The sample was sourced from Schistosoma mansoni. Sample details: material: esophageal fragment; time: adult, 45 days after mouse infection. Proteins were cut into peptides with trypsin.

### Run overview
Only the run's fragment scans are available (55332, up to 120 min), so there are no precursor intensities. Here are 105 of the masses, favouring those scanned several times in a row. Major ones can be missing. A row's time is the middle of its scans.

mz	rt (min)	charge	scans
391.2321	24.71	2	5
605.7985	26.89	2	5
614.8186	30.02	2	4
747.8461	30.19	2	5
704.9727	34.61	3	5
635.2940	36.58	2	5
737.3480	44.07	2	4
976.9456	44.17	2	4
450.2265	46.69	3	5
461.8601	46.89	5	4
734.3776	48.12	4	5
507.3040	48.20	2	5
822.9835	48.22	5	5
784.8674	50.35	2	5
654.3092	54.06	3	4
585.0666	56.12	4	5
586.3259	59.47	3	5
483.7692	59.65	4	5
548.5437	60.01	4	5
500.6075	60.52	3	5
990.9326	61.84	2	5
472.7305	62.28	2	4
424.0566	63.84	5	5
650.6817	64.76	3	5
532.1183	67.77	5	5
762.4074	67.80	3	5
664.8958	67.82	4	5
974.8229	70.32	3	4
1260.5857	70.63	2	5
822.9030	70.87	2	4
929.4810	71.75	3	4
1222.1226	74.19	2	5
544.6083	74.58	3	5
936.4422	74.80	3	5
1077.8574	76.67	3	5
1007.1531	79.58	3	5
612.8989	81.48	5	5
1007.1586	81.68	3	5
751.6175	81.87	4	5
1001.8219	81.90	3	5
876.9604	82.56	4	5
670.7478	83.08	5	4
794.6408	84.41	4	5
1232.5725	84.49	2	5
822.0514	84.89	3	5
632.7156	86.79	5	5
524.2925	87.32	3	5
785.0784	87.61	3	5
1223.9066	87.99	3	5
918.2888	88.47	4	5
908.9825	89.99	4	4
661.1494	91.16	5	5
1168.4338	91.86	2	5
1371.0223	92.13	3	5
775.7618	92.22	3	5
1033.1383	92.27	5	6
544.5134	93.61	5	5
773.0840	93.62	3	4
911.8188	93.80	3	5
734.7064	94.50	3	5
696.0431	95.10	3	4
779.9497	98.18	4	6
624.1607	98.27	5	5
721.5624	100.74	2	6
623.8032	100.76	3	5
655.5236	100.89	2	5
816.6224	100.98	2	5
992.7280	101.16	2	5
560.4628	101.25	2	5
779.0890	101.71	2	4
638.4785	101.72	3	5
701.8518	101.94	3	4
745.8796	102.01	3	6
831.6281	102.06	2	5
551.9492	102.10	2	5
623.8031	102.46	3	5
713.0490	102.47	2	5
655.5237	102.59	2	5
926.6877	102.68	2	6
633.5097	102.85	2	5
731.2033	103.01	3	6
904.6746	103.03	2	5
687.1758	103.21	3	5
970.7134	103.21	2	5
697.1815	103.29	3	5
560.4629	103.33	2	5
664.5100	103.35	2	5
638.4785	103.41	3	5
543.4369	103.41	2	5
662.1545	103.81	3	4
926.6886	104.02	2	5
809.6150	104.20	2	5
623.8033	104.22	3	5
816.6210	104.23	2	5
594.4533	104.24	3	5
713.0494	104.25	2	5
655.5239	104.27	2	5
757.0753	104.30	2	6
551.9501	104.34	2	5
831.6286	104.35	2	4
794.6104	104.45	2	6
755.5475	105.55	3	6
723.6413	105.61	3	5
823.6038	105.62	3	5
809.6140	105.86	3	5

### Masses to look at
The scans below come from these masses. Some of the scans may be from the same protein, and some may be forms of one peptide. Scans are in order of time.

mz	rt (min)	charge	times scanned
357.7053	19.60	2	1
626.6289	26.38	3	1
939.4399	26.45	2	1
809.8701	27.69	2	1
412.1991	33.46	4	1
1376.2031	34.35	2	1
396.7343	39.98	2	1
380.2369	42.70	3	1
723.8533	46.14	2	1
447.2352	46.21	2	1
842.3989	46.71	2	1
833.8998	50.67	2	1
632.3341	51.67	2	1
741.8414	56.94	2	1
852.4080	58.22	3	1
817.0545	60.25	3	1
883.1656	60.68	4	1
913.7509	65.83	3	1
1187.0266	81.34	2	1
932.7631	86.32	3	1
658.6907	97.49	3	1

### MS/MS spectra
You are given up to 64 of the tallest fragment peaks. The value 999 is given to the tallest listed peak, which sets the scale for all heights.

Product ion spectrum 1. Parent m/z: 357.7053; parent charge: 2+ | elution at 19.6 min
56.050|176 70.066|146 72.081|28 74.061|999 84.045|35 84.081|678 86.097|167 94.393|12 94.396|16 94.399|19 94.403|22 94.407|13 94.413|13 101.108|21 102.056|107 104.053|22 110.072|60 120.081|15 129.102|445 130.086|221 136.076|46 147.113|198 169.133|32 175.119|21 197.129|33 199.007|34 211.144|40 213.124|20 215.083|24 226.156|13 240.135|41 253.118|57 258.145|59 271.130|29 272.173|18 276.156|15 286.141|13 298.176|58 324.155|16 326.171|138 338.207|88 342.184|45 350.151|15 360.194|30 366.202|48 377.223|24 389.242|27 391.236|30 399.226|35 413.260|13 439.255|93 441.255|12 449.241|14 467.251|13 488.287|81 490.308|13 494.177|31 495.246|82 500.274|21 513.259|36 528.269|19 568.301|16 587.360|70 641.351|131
Candidate sequences: no confident match

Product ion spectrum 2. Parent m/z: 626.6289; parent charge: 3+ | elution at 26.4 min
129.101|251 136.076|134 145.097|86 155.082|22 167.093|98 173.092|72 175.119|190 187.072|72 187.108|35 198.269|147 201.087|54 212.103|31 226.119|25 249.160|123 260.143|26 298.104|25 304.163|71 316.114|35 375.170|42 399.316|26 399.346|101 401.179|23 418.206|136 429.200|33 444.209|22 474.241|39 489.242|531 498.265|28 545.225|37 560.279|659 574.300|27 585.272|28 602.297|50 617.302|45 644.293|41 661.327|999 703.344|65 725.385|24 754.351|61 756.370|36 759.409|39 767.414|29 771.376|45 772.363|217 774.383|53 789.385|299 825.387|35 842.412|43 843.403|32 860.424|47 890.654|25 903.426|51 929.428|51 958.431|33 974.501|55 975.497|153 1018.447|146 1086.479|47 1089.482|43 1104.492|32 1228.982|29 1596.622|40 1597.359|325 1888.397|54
Candidate sequences:
1) MKDVQTAEDAQTAANER - 0.95
Protein: Sorting nexin (A0A5K4E8I5)
Interpreted peaks: y(1) at 175.119, y(2) at 304.163, y(3) at 418.206, y(4) at 489.242, y(5) at 560.279, y(6) at 661.327, y(7) at 789.385, y(8) at 860.424, y(10) at 1104.492, b(2) at 260.143, b(3) at 375.170, b(4) at 474.241, b(5) at 602.297, b(6) at 703.344, b(7) at 774.383, b(8) at 903.426, b(9) at 1018.447, b(10) at 1089.482, y(3)-17 at 401.179, y(7)-18 at 771.376, y(7)-17 at 772.363, y(8)-18 at 842.412, y(8)-17 at 843.403, y(9)-17 at 958.431, y(10)-18 at 1086.479, b(5)-17 at 585.272, b(7)-18 at 756.370, a(5) at 574.300, internal TA-28 at 145.097, internal TA-18 at 155.082, internal TA at 173.092, internal DA at 187.072, internal AE at 201.087, internal AED-18 at 298.104, internal AED at 316.114, internal DVQT at 444.209

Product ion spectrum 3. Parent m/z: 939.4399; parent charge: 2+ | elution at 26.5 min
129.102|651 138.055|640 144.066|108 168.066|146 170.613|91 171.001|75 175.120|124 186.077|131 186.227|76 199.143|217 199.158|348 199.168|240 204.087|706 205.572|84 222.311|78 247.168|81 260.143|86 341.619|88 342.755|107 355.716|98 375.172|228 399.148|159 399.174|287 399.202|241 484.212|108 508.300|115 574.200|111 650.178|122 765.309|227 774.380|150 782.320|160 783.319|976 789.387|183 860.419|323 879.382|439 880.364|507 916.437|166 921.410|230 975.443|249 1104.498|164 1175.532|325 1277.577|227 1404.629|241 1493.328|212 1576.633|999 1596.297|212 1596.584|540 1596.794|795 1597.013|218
The same neutral mass as scan 2, at another charge and at about the same time. The peaks in common include scan 2's b(2), b(3), b(7), y(1), y(7), y(8) and y(10).
Candidate sequences:
1) MKDVQTAEDAQTAANER - 0.98
Protein: Sorting nexin (A0A5K4E8I5)
Interpreted peaks: y(1) at 175.120, y(7) at 789.387, y(8) at 860.419, y(9) at 975.443, y(10) at 1104.498, y(11) at 1175.532, y(13) at 1404.629, b(2) at 260.143, b(3) at 375.172, b(7) at 774.380

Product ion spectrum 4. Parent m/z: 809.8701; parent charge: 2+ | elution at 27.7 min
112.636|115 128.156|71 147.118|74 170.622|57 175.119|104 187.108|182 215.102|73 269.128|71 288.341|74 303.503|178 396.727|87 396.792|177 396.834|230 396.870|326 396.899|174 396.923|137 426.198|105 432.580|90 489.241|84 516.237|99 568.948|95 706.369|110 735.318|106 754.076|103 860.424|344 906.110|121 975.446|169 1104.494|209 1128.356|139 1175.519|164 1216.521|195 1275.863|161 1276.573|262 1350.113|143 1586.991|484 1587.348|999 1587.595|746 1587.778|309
Compared with scan 2, this peptide measures about 259.14 Da lighter. Recurring here: scan 2's y(1), y(4), y(8) and y(10). Shifted by that mass: that scan's b(4) to 215.102 (b(2) here).
Candidate sequences:
1) DVQTAEDAQTAANER - 0.99
Protein: Sorting nexin (A0A5K4E8I5)
Interpreted peaks: y(1) at 175.119, y(4) at 489.241, y(8) at 860.424, y(9) at 975.446, y(10) at 1104.494, y(11) at 1175.519, y(12) at 1276.573, b(2) at 215.102, b(4)-18 at 426.198, a(2) at 187.108

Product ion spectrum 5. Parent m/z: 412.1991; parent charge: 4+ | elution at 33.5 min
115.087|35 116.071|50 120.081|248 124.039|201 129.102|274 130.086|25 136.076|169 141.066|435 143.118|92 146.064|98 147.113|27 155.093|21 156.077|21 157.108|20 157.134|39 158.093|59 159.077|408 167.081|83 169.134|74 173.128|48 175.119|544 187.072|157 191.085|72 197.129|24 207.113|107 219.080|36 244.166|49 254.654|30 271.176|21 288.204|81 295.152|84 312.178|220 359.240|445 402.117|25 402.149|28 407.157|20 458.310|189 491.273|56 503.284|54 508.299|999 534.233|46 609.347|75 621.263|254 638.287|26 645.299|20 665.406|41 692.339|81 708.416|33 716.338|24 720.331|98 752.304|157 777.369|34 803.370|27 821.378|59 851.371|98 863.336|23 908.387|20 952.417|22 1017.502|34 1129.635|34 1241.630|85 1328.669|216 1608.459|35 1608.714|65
Candidate sequences: unknown

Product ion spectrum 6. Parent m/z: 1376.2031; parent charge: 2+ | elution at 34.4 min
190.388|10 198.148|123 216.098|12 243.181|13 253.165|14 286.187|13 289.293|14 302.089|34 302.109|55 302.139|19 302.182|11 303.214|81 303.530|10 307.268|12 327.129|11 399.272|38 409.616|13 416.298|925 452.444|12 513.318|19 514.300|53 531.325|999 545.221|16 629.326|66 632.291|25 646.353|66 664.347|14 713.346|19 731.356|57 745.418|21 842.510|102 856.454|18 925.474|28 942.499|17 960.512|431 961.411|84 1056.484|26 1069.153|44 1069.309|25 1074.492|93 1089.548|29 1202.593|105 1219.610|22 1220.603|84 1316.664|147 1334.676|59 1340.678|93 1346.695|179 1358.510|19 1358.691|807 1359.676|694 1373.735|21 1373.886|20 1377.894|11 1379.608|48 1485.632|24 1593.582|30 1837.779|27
Candidate sequences: no reliable match

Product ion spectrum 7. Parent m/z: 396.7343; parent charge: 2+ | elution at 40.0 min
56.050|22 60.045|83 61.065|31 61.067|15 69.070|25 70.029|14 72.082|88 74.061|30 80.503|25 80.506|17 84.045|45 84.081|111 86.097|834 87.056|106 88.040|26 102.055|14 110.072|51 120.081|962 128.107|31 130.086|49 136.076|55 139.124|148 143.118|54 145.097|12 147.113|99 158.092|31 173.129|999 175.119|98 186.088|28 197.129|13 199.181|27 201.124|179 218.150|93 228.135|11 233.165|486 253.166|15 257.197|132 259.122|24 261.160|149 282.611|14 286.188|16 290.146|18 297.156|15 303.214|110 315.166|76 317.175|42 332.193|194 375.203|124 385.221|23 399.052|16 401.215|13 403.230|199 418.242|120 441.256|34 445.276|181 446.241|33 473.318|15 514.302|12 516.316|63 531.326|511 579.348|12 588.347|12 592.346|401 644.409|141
Candidate sequences:
1) SLFLNAK - 0.99
Protein: RuvB-like helicase (G4VIM8)
Interpreted peaks: y(1) at 147.113, y(2) at 218.150, y(3) at 332.193, y(4) at 445.276, y(5) at 592.346, b(2) at 201.124, y(1)-17 at 130.086, y(3)-17 at 315.166, a(1) at 60.045, a(2) at 173.129, internal NA-28 at 158.092, internal NA at 186.088, internal LN at 228.135, internal LF-28 at 233.165, internal LF at 261.160, internal FLN at 375.203, internal FLNA at 446.241, imm. K-17 at 84.081, imm. L/I at 86.097, imm. N at 87.056, imm. F at 120.081

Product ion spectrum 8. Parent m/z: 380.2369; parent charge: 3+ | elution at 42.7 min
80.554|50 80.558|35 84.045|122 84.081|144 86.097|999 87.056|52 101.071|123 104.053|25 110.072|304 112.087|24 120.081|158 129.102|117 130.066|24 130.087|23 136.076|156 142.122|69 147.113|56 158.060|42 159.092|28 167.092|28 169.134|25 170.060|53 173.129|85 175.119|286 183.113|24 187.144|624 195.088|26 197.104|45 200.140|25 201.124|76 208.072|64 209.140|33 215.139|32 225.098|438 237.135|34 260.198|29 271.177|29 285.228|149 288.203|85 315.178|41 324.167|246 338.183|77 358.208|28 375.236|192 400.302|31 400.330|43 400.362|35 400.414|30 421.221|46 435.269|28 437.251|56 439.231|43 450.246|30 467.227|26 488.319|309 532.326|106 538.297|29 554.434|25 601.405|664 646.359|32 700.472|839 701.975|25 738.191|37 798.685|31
Candidate sequences:
1) TISHVIISLR - 0.99
Protein: RuvB-like helicase (G4VIM8)
Interpreted peaks: y(1) at 175.119, y(2) at 288.203, y(3) at 375.236, y(4) at 488.319, y(5) at 601.405, y(6) at 700.472, b(2) at 215.139, b(4) at 439.231, b(5) at 538.297, y(2)-17 at 271.177, y(3)-17 at 358.208, b(4)-18 at 421.221, a(2) at 187.144, internal IS-28 at 173.129, internal IS-18 at 183.113, internal SH-28 at 197.104, internal IS at 201.124, internal HV-28 at 209.140, internal SH at 225.098, internal HV at 237.135, internal SHV at 324.167, internal ISH at 338.183, internal ISHV at 437.251, imm. L/I at 86.097, imm. H at 110.072, imm. R-17 at 112.087

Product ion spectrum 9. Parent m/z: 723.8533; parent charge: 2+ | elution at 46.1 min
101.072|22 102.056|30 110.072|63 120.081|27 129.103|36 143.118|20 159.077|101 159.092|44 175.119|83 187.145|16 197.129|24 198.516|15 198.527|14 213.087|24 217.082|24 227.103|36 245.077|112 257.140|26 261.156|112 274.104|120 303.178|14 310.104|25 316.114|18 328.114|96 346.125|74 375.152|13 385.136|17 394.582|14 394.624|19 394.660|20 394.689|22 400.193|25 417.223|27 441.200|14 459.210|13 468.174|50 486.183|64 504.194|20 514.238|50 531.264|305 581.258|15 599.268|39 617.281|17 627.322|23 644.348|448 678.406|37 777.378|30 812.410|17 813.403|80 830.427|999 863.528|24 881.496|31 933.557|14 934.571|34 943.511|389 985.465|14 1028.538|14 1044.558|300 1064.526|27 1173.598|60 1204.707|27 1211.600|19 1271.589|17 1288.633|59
Candidate sequences:
1) SADETLWLNNQR - 0.99
Protein: Sorting nexin (A0A5K4E8I5)
Interpreted peaks: y(1) at 175.119, y(2) at 303.178, y(3) at 417.223, y(4) at 531.264, y(5) at 644.348, y(6) at 830.427, y(7) at 943.511, y(8) at 1044.558, y(9) at 1173.598, y(10) at 1288.633, b(2) at 159.077, b(3) at 274.104, b(5) at 504.194, b(6) at 617.281, y(3)-17 at 400.193, y(4)-17 at 514.238, y(5)-17 at 627.322, y(6)-17 at 813.403, b(4)-18 at 385.136, b(5)-18 at 486.183, b(6)-18 at 599.268, internal DE-28 at 217.082, internal DE at 245.077, internal ADE at 316.114, internal DET-18 at 328.114, internal DET at 346.125, internal DETL at 459.210, imm. Q at 101.072, imm. E at 102.056, imm. W at 159.092

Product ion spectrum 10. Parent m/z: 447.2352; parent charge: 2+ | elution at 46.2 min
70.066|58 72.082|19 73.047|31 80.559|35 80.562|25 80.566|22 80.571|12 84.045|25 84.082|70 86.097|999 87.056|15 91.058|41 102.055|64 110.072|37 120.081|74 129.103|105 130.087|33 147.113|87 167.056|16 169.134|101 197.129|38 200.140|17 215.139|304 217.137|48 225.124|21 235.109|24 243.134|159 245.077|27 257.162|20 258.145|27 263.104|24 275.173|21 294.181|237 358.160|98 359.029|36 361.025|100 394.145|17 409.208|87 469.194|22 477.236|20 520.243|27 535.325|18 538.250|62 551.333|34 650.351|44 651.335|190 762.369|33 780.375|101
Candidate sequences:
1) LELEDFK - 0.99
Protein: Sorting nexin (A0A5K4E8I5)
Interpreted peaks: y(1) at 147.113, y(2) at 294.181, y(3) at 409.208, y(4) at 538.250, y(5) at 651.335, y(6) at 780.375, b(2) at 243.134, y(1)-18 at 129.103, y(1)-17 at 130.087, y(4)-18 at 520.243, y(6)-18 at 762.369, b(2)-18 at 225.124, a(2) at 215.139, internal DF-28 at 235.109, internal ED at 245.077, internal DF at 263.104, internal LED at 358.160, imm. E-18 at 84.045, imm. K-17 at 84.082, imm. L/I at 86.097, imm. E at 102.055, imm. F at 120.081

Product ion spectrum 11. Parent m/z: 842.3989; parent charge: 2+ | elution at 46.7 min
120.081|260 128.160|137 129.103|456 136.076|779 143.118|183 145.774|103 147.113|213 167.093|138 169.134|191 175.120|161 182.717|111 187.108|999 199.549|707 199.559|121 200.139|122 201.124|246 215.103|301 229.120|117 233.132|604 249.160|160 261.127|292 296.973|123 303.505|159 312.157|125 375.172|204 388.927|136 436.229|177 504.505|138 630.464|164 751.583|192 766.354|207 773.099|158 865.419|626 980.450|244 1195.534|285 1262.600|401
Candidate sequences:
1) M(+15.99)INLNTDVSQDNFR selected as M+1 - 0.99
Protein: Elongator complex protein 2 (A0A3Q0KFS0)
Interpreted peaks: y(1) at 175.120, y(3) at 436.229, y(6) at 766.354, y(7) at 865.419, y(8) at 980.450, y(10) at 1195.534, b(2) at 261.127, b(3) at 375.172, a(2) at 233.132, imm. F at 120.081

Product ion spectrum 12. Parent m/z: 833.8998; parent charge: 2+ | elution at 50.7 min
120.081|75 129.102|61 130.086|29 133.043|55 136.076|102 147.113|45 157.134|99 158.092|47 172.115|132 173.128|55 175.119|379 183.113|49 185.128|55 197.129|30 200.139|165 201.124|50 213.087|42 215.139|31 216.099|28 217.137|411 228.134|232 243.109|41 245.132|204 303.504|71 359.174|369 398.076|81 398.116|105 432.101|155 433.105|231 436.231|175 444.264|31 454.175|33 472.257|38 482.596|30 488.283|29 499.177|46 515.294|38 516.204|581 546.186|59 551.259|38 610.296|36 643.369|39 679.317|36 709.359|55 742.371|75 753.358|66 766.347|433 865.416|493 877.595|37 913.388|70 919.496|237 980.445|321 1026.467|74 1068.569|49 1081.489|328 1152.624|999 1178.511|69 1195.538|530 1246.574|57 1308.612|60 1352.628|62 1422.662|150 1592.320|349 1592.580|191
Candidate sequences:
1) MINLNTDVSQDNFR - 0.99
Protein: Elongator complex protein 2 (A0A3Q0KFS0)
Interpreted peaks: y(1) at 175.119, y(3) at 436.231, y(4) at 551.259, y(5) at 679.317, y(6) at 766.347, y(7) at 865.416, y(8) at 980.445, y(9) at 1081.489, y(10) at 1195.538, y(11) at 1308.612, y(12) at 1422.662, b(2) at 245.132, b(3) at 359.174, b(4) at 472.257, y(1)-17 at 158.092, y(10)-17 at 1178.511, a(2) at 217.137, a(4) at 444.264, internal IN-28 at 200.139, internal NT at 216.099, internal IN at 228.134, imm. F at 120.081

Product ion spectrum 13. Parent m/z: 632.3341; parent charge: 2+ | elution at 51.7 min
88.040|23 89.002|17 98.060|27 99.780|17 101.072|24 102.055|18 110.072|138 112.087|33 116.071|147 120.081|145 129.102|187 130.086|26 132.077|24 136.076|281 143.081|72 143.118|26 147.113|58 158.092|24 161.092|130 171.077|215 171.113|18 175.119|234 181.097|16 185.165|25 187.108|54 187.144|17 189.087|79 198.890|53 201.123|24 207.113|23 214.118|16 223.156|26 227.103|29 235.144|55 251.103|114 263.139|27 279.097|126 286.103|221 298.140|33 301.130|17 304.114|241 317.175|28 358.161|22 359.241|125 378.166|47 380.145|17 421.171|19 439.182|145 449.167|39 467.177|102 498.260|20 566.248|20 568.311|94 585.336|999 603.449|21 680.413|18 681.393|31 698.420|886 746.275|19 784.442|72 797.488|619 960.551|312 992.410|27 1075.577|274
Candidate sequences:
1) STDYVLPEALR - 0.99
Protein: Elongator complex protein 2 (A0A3Q0KFS0)
Interpreted peaks: y(1) at 175.119, y(3) at 359.241, y(5) at 585.336, y(6) at 698.420, y(7) at 797.488, y(8) at 960.551, y(9) at 1075.577, b(2) at 189.087, b(3) at 304.114, b(4) at 467.177, b(5) at 566.248, y(1)-17 at 158.092, y(5)-17 at 568.311, y(6)-18 at 680.413, y(6)-17 at 681.393, b(2)-18 at 171.077, b(3)-18 at 286.103, b(4)-18 at 449.167, a(2) at 161.092, a(4) at 439.182, internal PE at 227.103, internal YV-28 at 235.144, internal DY-28 at 251.103, internal YV at 263.139, internal DY at 279.097, internal PEA at 298.140, internal DYV at 378.166, internal TDY at 380.145, imm. D at 88.040, imm. E at 102.055, imm. R-17 at 112.087, imm. Y at 136.076

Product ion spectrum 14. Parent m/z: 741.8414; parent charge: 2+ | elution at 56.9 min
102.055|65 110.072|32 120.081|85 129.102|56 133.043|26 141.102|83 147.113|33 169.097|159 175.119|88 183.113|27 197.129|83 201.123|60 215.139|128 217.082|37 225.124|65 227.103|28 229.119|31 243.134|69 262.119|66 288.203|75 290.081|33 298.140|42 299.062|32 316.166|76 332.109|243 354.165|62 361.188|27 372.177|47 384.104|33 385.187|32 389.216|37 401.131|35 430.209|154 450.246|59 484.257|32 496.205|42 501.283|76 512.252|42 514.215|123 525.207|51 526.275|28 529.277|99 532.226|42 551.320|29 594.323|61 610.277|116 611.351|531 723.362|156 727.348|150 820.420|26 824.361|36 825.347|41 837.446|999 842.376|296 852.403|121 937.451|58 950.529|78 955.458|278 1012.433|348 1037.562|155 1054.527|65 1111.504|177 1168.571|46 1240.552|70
Candidate sequences:
1) ELEVC(+57.02)EIC(+57.02)GAFR - 0.99
Protein: Luc7-like protein 3 (C4Q5Y3)
Interpreted peaks: y(1) at 175.119, y(4) at 450.246, y(5) at 610.277, y(6) at 723.362, y(7) at 852.403, y(8) at 1012.433, y(9) at 1111.504, y(10) at 1240.552, b(2) at 243.134, b(3) at 372.177, b(2)-18 at 225.124, b(3)-18 at 354.165, a(1) at 102.055, a(2) at 215.139, imm. F at 120.081, imm. C(cam) at 133.043
Likely interfering peptide: TDDLSIPEPPELR [z=2] - b(2) at 217.082, y(2) at 288.203, b(3) at 332.109, b(5) at 532.226, y(5) at 611.351, y(7) at 837.446, y(8) at 950.529, y(9) at 1037.562

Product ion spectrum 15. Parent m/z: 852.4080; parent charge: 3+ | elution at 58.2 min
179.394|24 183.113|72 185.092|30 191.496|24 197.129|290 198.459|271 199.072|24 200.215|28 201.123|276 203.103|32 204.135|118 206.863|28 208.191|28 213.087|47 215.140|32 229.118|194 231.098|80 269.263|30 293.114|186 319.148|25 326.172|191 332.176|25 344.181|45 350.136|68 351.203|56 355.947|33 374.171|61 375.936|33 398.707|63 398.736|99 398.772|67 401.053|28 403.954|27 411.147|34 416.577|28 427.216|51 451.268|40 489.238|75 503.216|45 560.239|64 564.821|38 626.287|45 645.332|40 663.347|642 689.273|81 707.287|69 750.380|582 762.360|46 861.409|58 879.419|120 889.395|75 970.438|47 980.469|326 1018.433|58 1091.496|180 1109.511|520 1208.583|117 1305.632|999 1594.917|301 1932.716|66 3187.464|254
Candidate sequences:
1) EVYEGEVTELTPVETESPTGGFGK - 0.90
Protein: RuvB-like helicase (G4VIM8)
Interpreted peaks: y(2) at 204.135, y(3) at 351.203, y(7) at 663.347, y(7)^2+ at 332.176, y(8) at 750.380, y(9) at 879.419, y(10) at 980.469, y(11) at 1109.511, y(12) at 1208.583, y(13) at 1305.632, b(2) at 229.118, b(6) at 707.287, y(7)-18 at 645.332, y(9)-18 at 861.409, y(11)-18 at 1091.496, b(3)-18 at 374.171, b(4)-18 at 503.216, b(5)-18 at 560.239, b(6)-18 at 689.273, b(8)-18 at 889.395, b(9)-18 at 1018.433, a(2) at 201.123, internal SP at 185.092, internal PV at 197.129, internal TE-28 at 203.103, internal TE-18 at 213.087, internal LT at 215.140, internal TE at 231.098, internal YE at 293.114, internal PVE at 326.172, internal TEL at 344.181, internal YEG at 350.136, internal TPVE at 427.216

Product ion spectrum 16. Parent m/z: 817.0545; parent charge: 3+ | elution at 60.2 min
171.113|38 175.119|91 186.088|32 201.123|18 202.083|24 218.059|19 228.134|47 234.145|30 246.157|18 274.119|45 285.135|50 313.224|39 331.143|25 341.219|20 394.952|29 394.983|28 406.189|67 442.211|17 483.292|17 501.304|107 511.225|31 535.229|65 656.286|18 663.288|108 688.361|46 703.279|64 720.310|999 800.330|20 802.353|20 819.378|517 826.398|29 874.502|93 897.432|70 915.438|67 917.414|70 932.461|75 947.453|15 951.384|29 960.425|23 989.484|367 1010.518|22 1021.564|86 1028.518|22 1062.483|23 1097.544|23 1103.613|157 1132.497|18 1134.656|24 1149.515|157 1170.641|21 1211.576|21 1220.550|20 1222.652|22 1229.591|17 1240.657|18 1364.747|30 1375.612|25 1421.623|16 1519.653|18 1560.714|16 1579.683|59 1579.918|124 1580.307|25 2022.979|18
Candidate sequences:
1) GLGLDETGTALSNAC(+57.02)GLVGQEC(+57.02)AR - 0.99
Protein: RuvB-like helicase (G4VIM8)
Interpreted peaks: y(1) at 175.119, y(2) at 246.157, y(3) at 406.189, y(4) at 535.229, y(5) at 663.288, y(6) at 720.310, y(7) at 819.378, y(8) at 932.461, y(9) at 989.484, y(10) at 1149.515, y(11) at 1220.550, y(13) at 1421.623, b(2) at 171.113, b(3) at 228.134, b(4) at 341.219, b(10) at 915.438, b(11) at 1028.518, b(13) at 1229.591, y(6)-17 at 703.279, y(7)-17 at 802.353, y(10)-17 at 1132.497, b(9)-18 at 826.398, b(10)-18 at 897.432, b(11)-18 at 1010.518, b(12)-18 at 1097.544, a(4) at 313.224, internal NA at 186.088, internal LS at 201.123, internal SN at 202.083, internal C(+57.02)G at 218.059, internal C(+57.02)GL at 331.143

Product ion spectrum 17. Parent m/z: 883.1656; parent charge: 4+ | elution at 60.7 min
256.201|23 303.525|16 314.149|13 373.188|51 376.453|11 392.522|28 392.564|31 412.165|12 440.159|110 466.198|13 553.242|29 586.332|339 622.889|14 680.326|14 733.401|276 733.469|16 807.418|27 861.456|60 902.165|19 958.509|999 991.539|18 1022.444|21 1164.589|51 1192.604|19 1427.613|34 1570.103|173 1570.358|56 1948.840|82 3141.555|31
Candidate sequences:
1) (+42.01)-MEHIGEHSTSIYHDTVSIGGGSSFPQFPSQVR - 0.90
Protein: Sorting nexin (A0A5K4E8I5)
Interpreted peaks: y(5) at 586.332, y(6) at 733.401, y(7) at 861.456, y(8) at 958.509, y(10) at 1192.604, b(3) at 440.159, b(4) at 553.242, b(12) at 1427.613, b(17)-18 at 1948.840, a(3) at 412.165, internal FPQ at 373.188

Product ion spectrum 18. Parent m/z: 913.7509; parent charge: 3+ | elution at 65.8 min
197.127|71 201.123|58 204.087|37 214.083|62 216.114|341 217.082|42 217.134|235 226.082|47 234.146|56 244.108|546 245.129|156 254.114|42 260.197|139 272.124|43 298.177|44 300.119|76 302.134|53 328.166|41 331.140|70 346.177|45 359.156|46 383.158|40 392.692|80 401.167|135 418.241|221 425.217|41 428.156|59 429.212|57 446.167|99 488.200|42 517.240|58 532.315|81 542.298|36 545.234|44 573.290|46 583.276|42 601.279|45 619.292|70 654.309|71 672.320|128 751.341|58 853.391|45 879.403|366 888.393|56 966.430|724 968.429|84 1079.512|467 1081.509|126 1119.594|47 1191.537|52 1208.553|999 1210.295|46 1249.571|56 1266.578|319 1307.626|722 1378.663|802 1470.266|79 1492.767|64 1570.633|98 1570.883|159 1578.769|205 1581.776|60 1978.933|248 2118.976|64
Candidate sequences:
1) GWSDVTDPSSESLAVEISGAMSDKDR - 0.99
Protein: Sorting nexin (A0A5K4E8I5)
Interpreted peaks: y(3) at 418.241, y(6) at 751.341, y(8) at 879.403, y(9) at 966.430, y(10) at 1079.512, y(11) at 1208.553, y(12) at 1307.626, y(12)^2+ at 654.309, y(13) at 1378.663, y(15) at 1578.769, y(19) at 1978.933, b(2) at 244.108, b(3) at 331.140, b(4) at 446.167, b(5) at 545.234, y(11)-17 at 1191.537, b(4)-18 at 428.156, a(2) at 216.114, a(5) at 517.240, internal VT at 201.123, internal TD at 217.082, internal PSS-18 at 254.114, internal PSS at 272.124, internal DPS at 300.119, internal SDV at 302.134, internal DKD at 359.156, internal TDPS at 401.167, internal PSSES at 488.200, internal PSSESL at 601.279

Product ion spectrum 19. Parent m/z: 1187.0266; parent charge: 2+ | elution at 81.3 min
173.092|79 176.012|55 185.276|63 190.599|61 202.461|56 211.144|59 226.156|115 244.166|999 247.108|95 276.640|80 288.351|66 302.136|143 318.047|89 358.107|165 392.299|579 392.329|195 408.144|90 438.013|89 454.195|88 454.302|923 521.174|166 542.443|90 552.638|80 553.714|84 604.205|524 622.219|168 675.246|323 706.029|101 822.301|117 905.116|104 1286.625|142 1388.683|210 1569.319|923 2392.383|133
Candidate sequences:
1) C(+39.99)DVYTAEYDLEADEYVPLPK - 0.40
Protein: RuvB-like helicase (G4VIM8), if the peptide is right
Interpreted peaks: y(2) at 244.166, y(4) at 454.302, y(12) at 1388.683, b(3) at 358.107, b(4) at 521.174, b(5) at 622.219, b(7) at 822.301, y(2)-18 at 226.156, b(5)-18 at 604.205, b(6)-18 at 675.246, internal TA at 173.092, internal PL at 211.144, internal TAE at 302.136, internal EYD at 408.144

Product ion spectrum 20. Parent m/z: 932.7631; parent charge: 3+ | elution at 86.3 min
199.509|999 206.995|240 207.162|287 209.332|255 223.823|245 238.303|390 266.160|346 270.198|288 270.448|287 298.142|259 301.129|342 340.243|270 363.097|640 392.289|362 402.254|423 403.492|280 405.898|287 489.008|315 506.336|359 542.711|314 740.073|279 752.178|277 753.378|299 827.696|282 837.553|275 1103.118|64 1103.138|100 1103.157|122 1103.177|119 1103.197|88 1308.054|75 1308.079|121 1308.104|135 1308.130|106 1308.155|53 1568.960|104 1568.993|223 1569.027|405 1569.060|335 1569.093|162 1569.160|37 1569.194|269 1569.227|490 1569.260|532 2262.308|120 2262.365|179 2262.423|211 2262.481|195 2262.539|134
Candidate sequences: none found

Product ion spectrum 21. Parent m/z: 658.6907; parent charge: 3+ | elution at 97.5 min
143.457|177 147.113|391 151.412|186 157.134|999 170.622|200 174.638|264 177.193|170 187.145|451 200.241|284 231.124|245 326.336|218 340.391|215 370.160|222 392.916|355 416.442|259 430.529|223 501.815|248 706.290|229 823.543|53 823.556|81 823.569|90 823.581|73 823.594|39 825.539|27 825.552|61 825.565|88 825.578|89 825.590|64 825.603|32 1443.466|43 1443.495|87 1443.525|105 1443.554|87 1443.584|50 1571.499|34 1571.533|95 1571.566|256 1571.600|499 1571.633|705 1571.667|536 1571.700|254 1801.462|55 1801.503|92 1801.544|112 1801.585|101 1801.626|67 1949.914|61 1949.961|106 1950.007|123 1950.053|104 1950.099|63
Candidate sequences: none found

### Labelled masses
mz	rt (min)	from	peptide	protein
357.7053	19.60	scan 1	unassigned	-
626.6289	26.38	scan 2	MKDVQTAEDAQTAANER	Sorting nexin (A0A5K4E8I5)
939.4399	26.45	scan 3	MKDVQTAEDAQTAANER	Sorting nexin (A0A5K4E8I5)
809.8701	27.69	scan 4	DVQTAEDAQTAANER	Sorting nexin (A0A5K4E8I5)
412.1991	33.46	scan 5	unassigned	-
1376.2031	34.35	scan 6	unassigned	-
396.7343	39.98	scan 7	SLFLNAK	RuvB-like helicase (G4VIM8)
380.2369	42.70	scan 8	TISHVIISLR	RuvB-like helicase (G4VIM8)
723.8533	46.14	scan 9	SADETLWLNNQR	Sorting nexin (A0A5K4E8I5)
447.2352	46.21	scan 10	LELEDFK	Sorting nexin (A0A5K4E8I5)
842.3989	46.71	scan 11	M(+15.99)INLNTDVSQDNFR selected as M+1	Elongator complex protein 2 (A0A3Q0KFS0)
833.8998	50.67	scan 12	MINLNTDVSQDNFR	Elongator complex protein 2 (A0A3Q0KFS0)
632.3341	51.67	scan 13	STDYVLPEALR	Elongator complex protein 2 (A0A3Q0KFS0)
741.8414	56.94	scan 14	ELEVC(+57.02)EIC(+57.02)GAFR	Luc7-like protein 3 (C4Q5Y3)
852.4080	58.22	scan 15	EVYEGEVTELTPVETESPTGGFGK	RuvB-like helicase (G4VIM8)
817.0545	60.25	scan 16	GLGLDETGTALSNAC(+57.02)GLVGQEC(+57.02)AR	RuvB-like helicase (G4VIM8)
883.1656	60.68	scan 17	(+42.01)-MEHIGEHSTSIYHDTVSIGGGSSFPQFPSQVR	Sorting nexin (A0A5K4E8I5)
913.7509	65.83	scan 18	GWSDVTDPSSESLAVEISGAMSDKDR	Sorting nexin (A0A5K4E8I5)
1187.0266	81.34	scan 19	C(+39.99)DVYTAEYDLEADEYVPLPK (only a guess)	RuvB-like helicase (G4VIM8), if the peptide is right
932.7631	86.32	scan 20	unassigned	-
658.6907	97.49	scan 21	unassigned	-

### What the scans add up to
- Scans 2, 3, 4, 9, 10, 17 and 18: 6 peptides of Sorting nexin (A0A5K4E8I5). These scans cover residues 1-58, 207-218, 350-366 and 376-382 of its 425 residues.
- Scans 7, 8, 15 and 16: 4 peptides of RuvB-like helicase (G4VIM8). These scans cover residues 23-46, 129-162 and 435-441 of its 456 residues. Scan 19 may belong here too.
- Scans 11, 12 and 13: 2 peptides of Elongator complex protein 2 (A0A3Q0KFS0). These scans cover residues 69-82 and 831-841 of its 958 residues.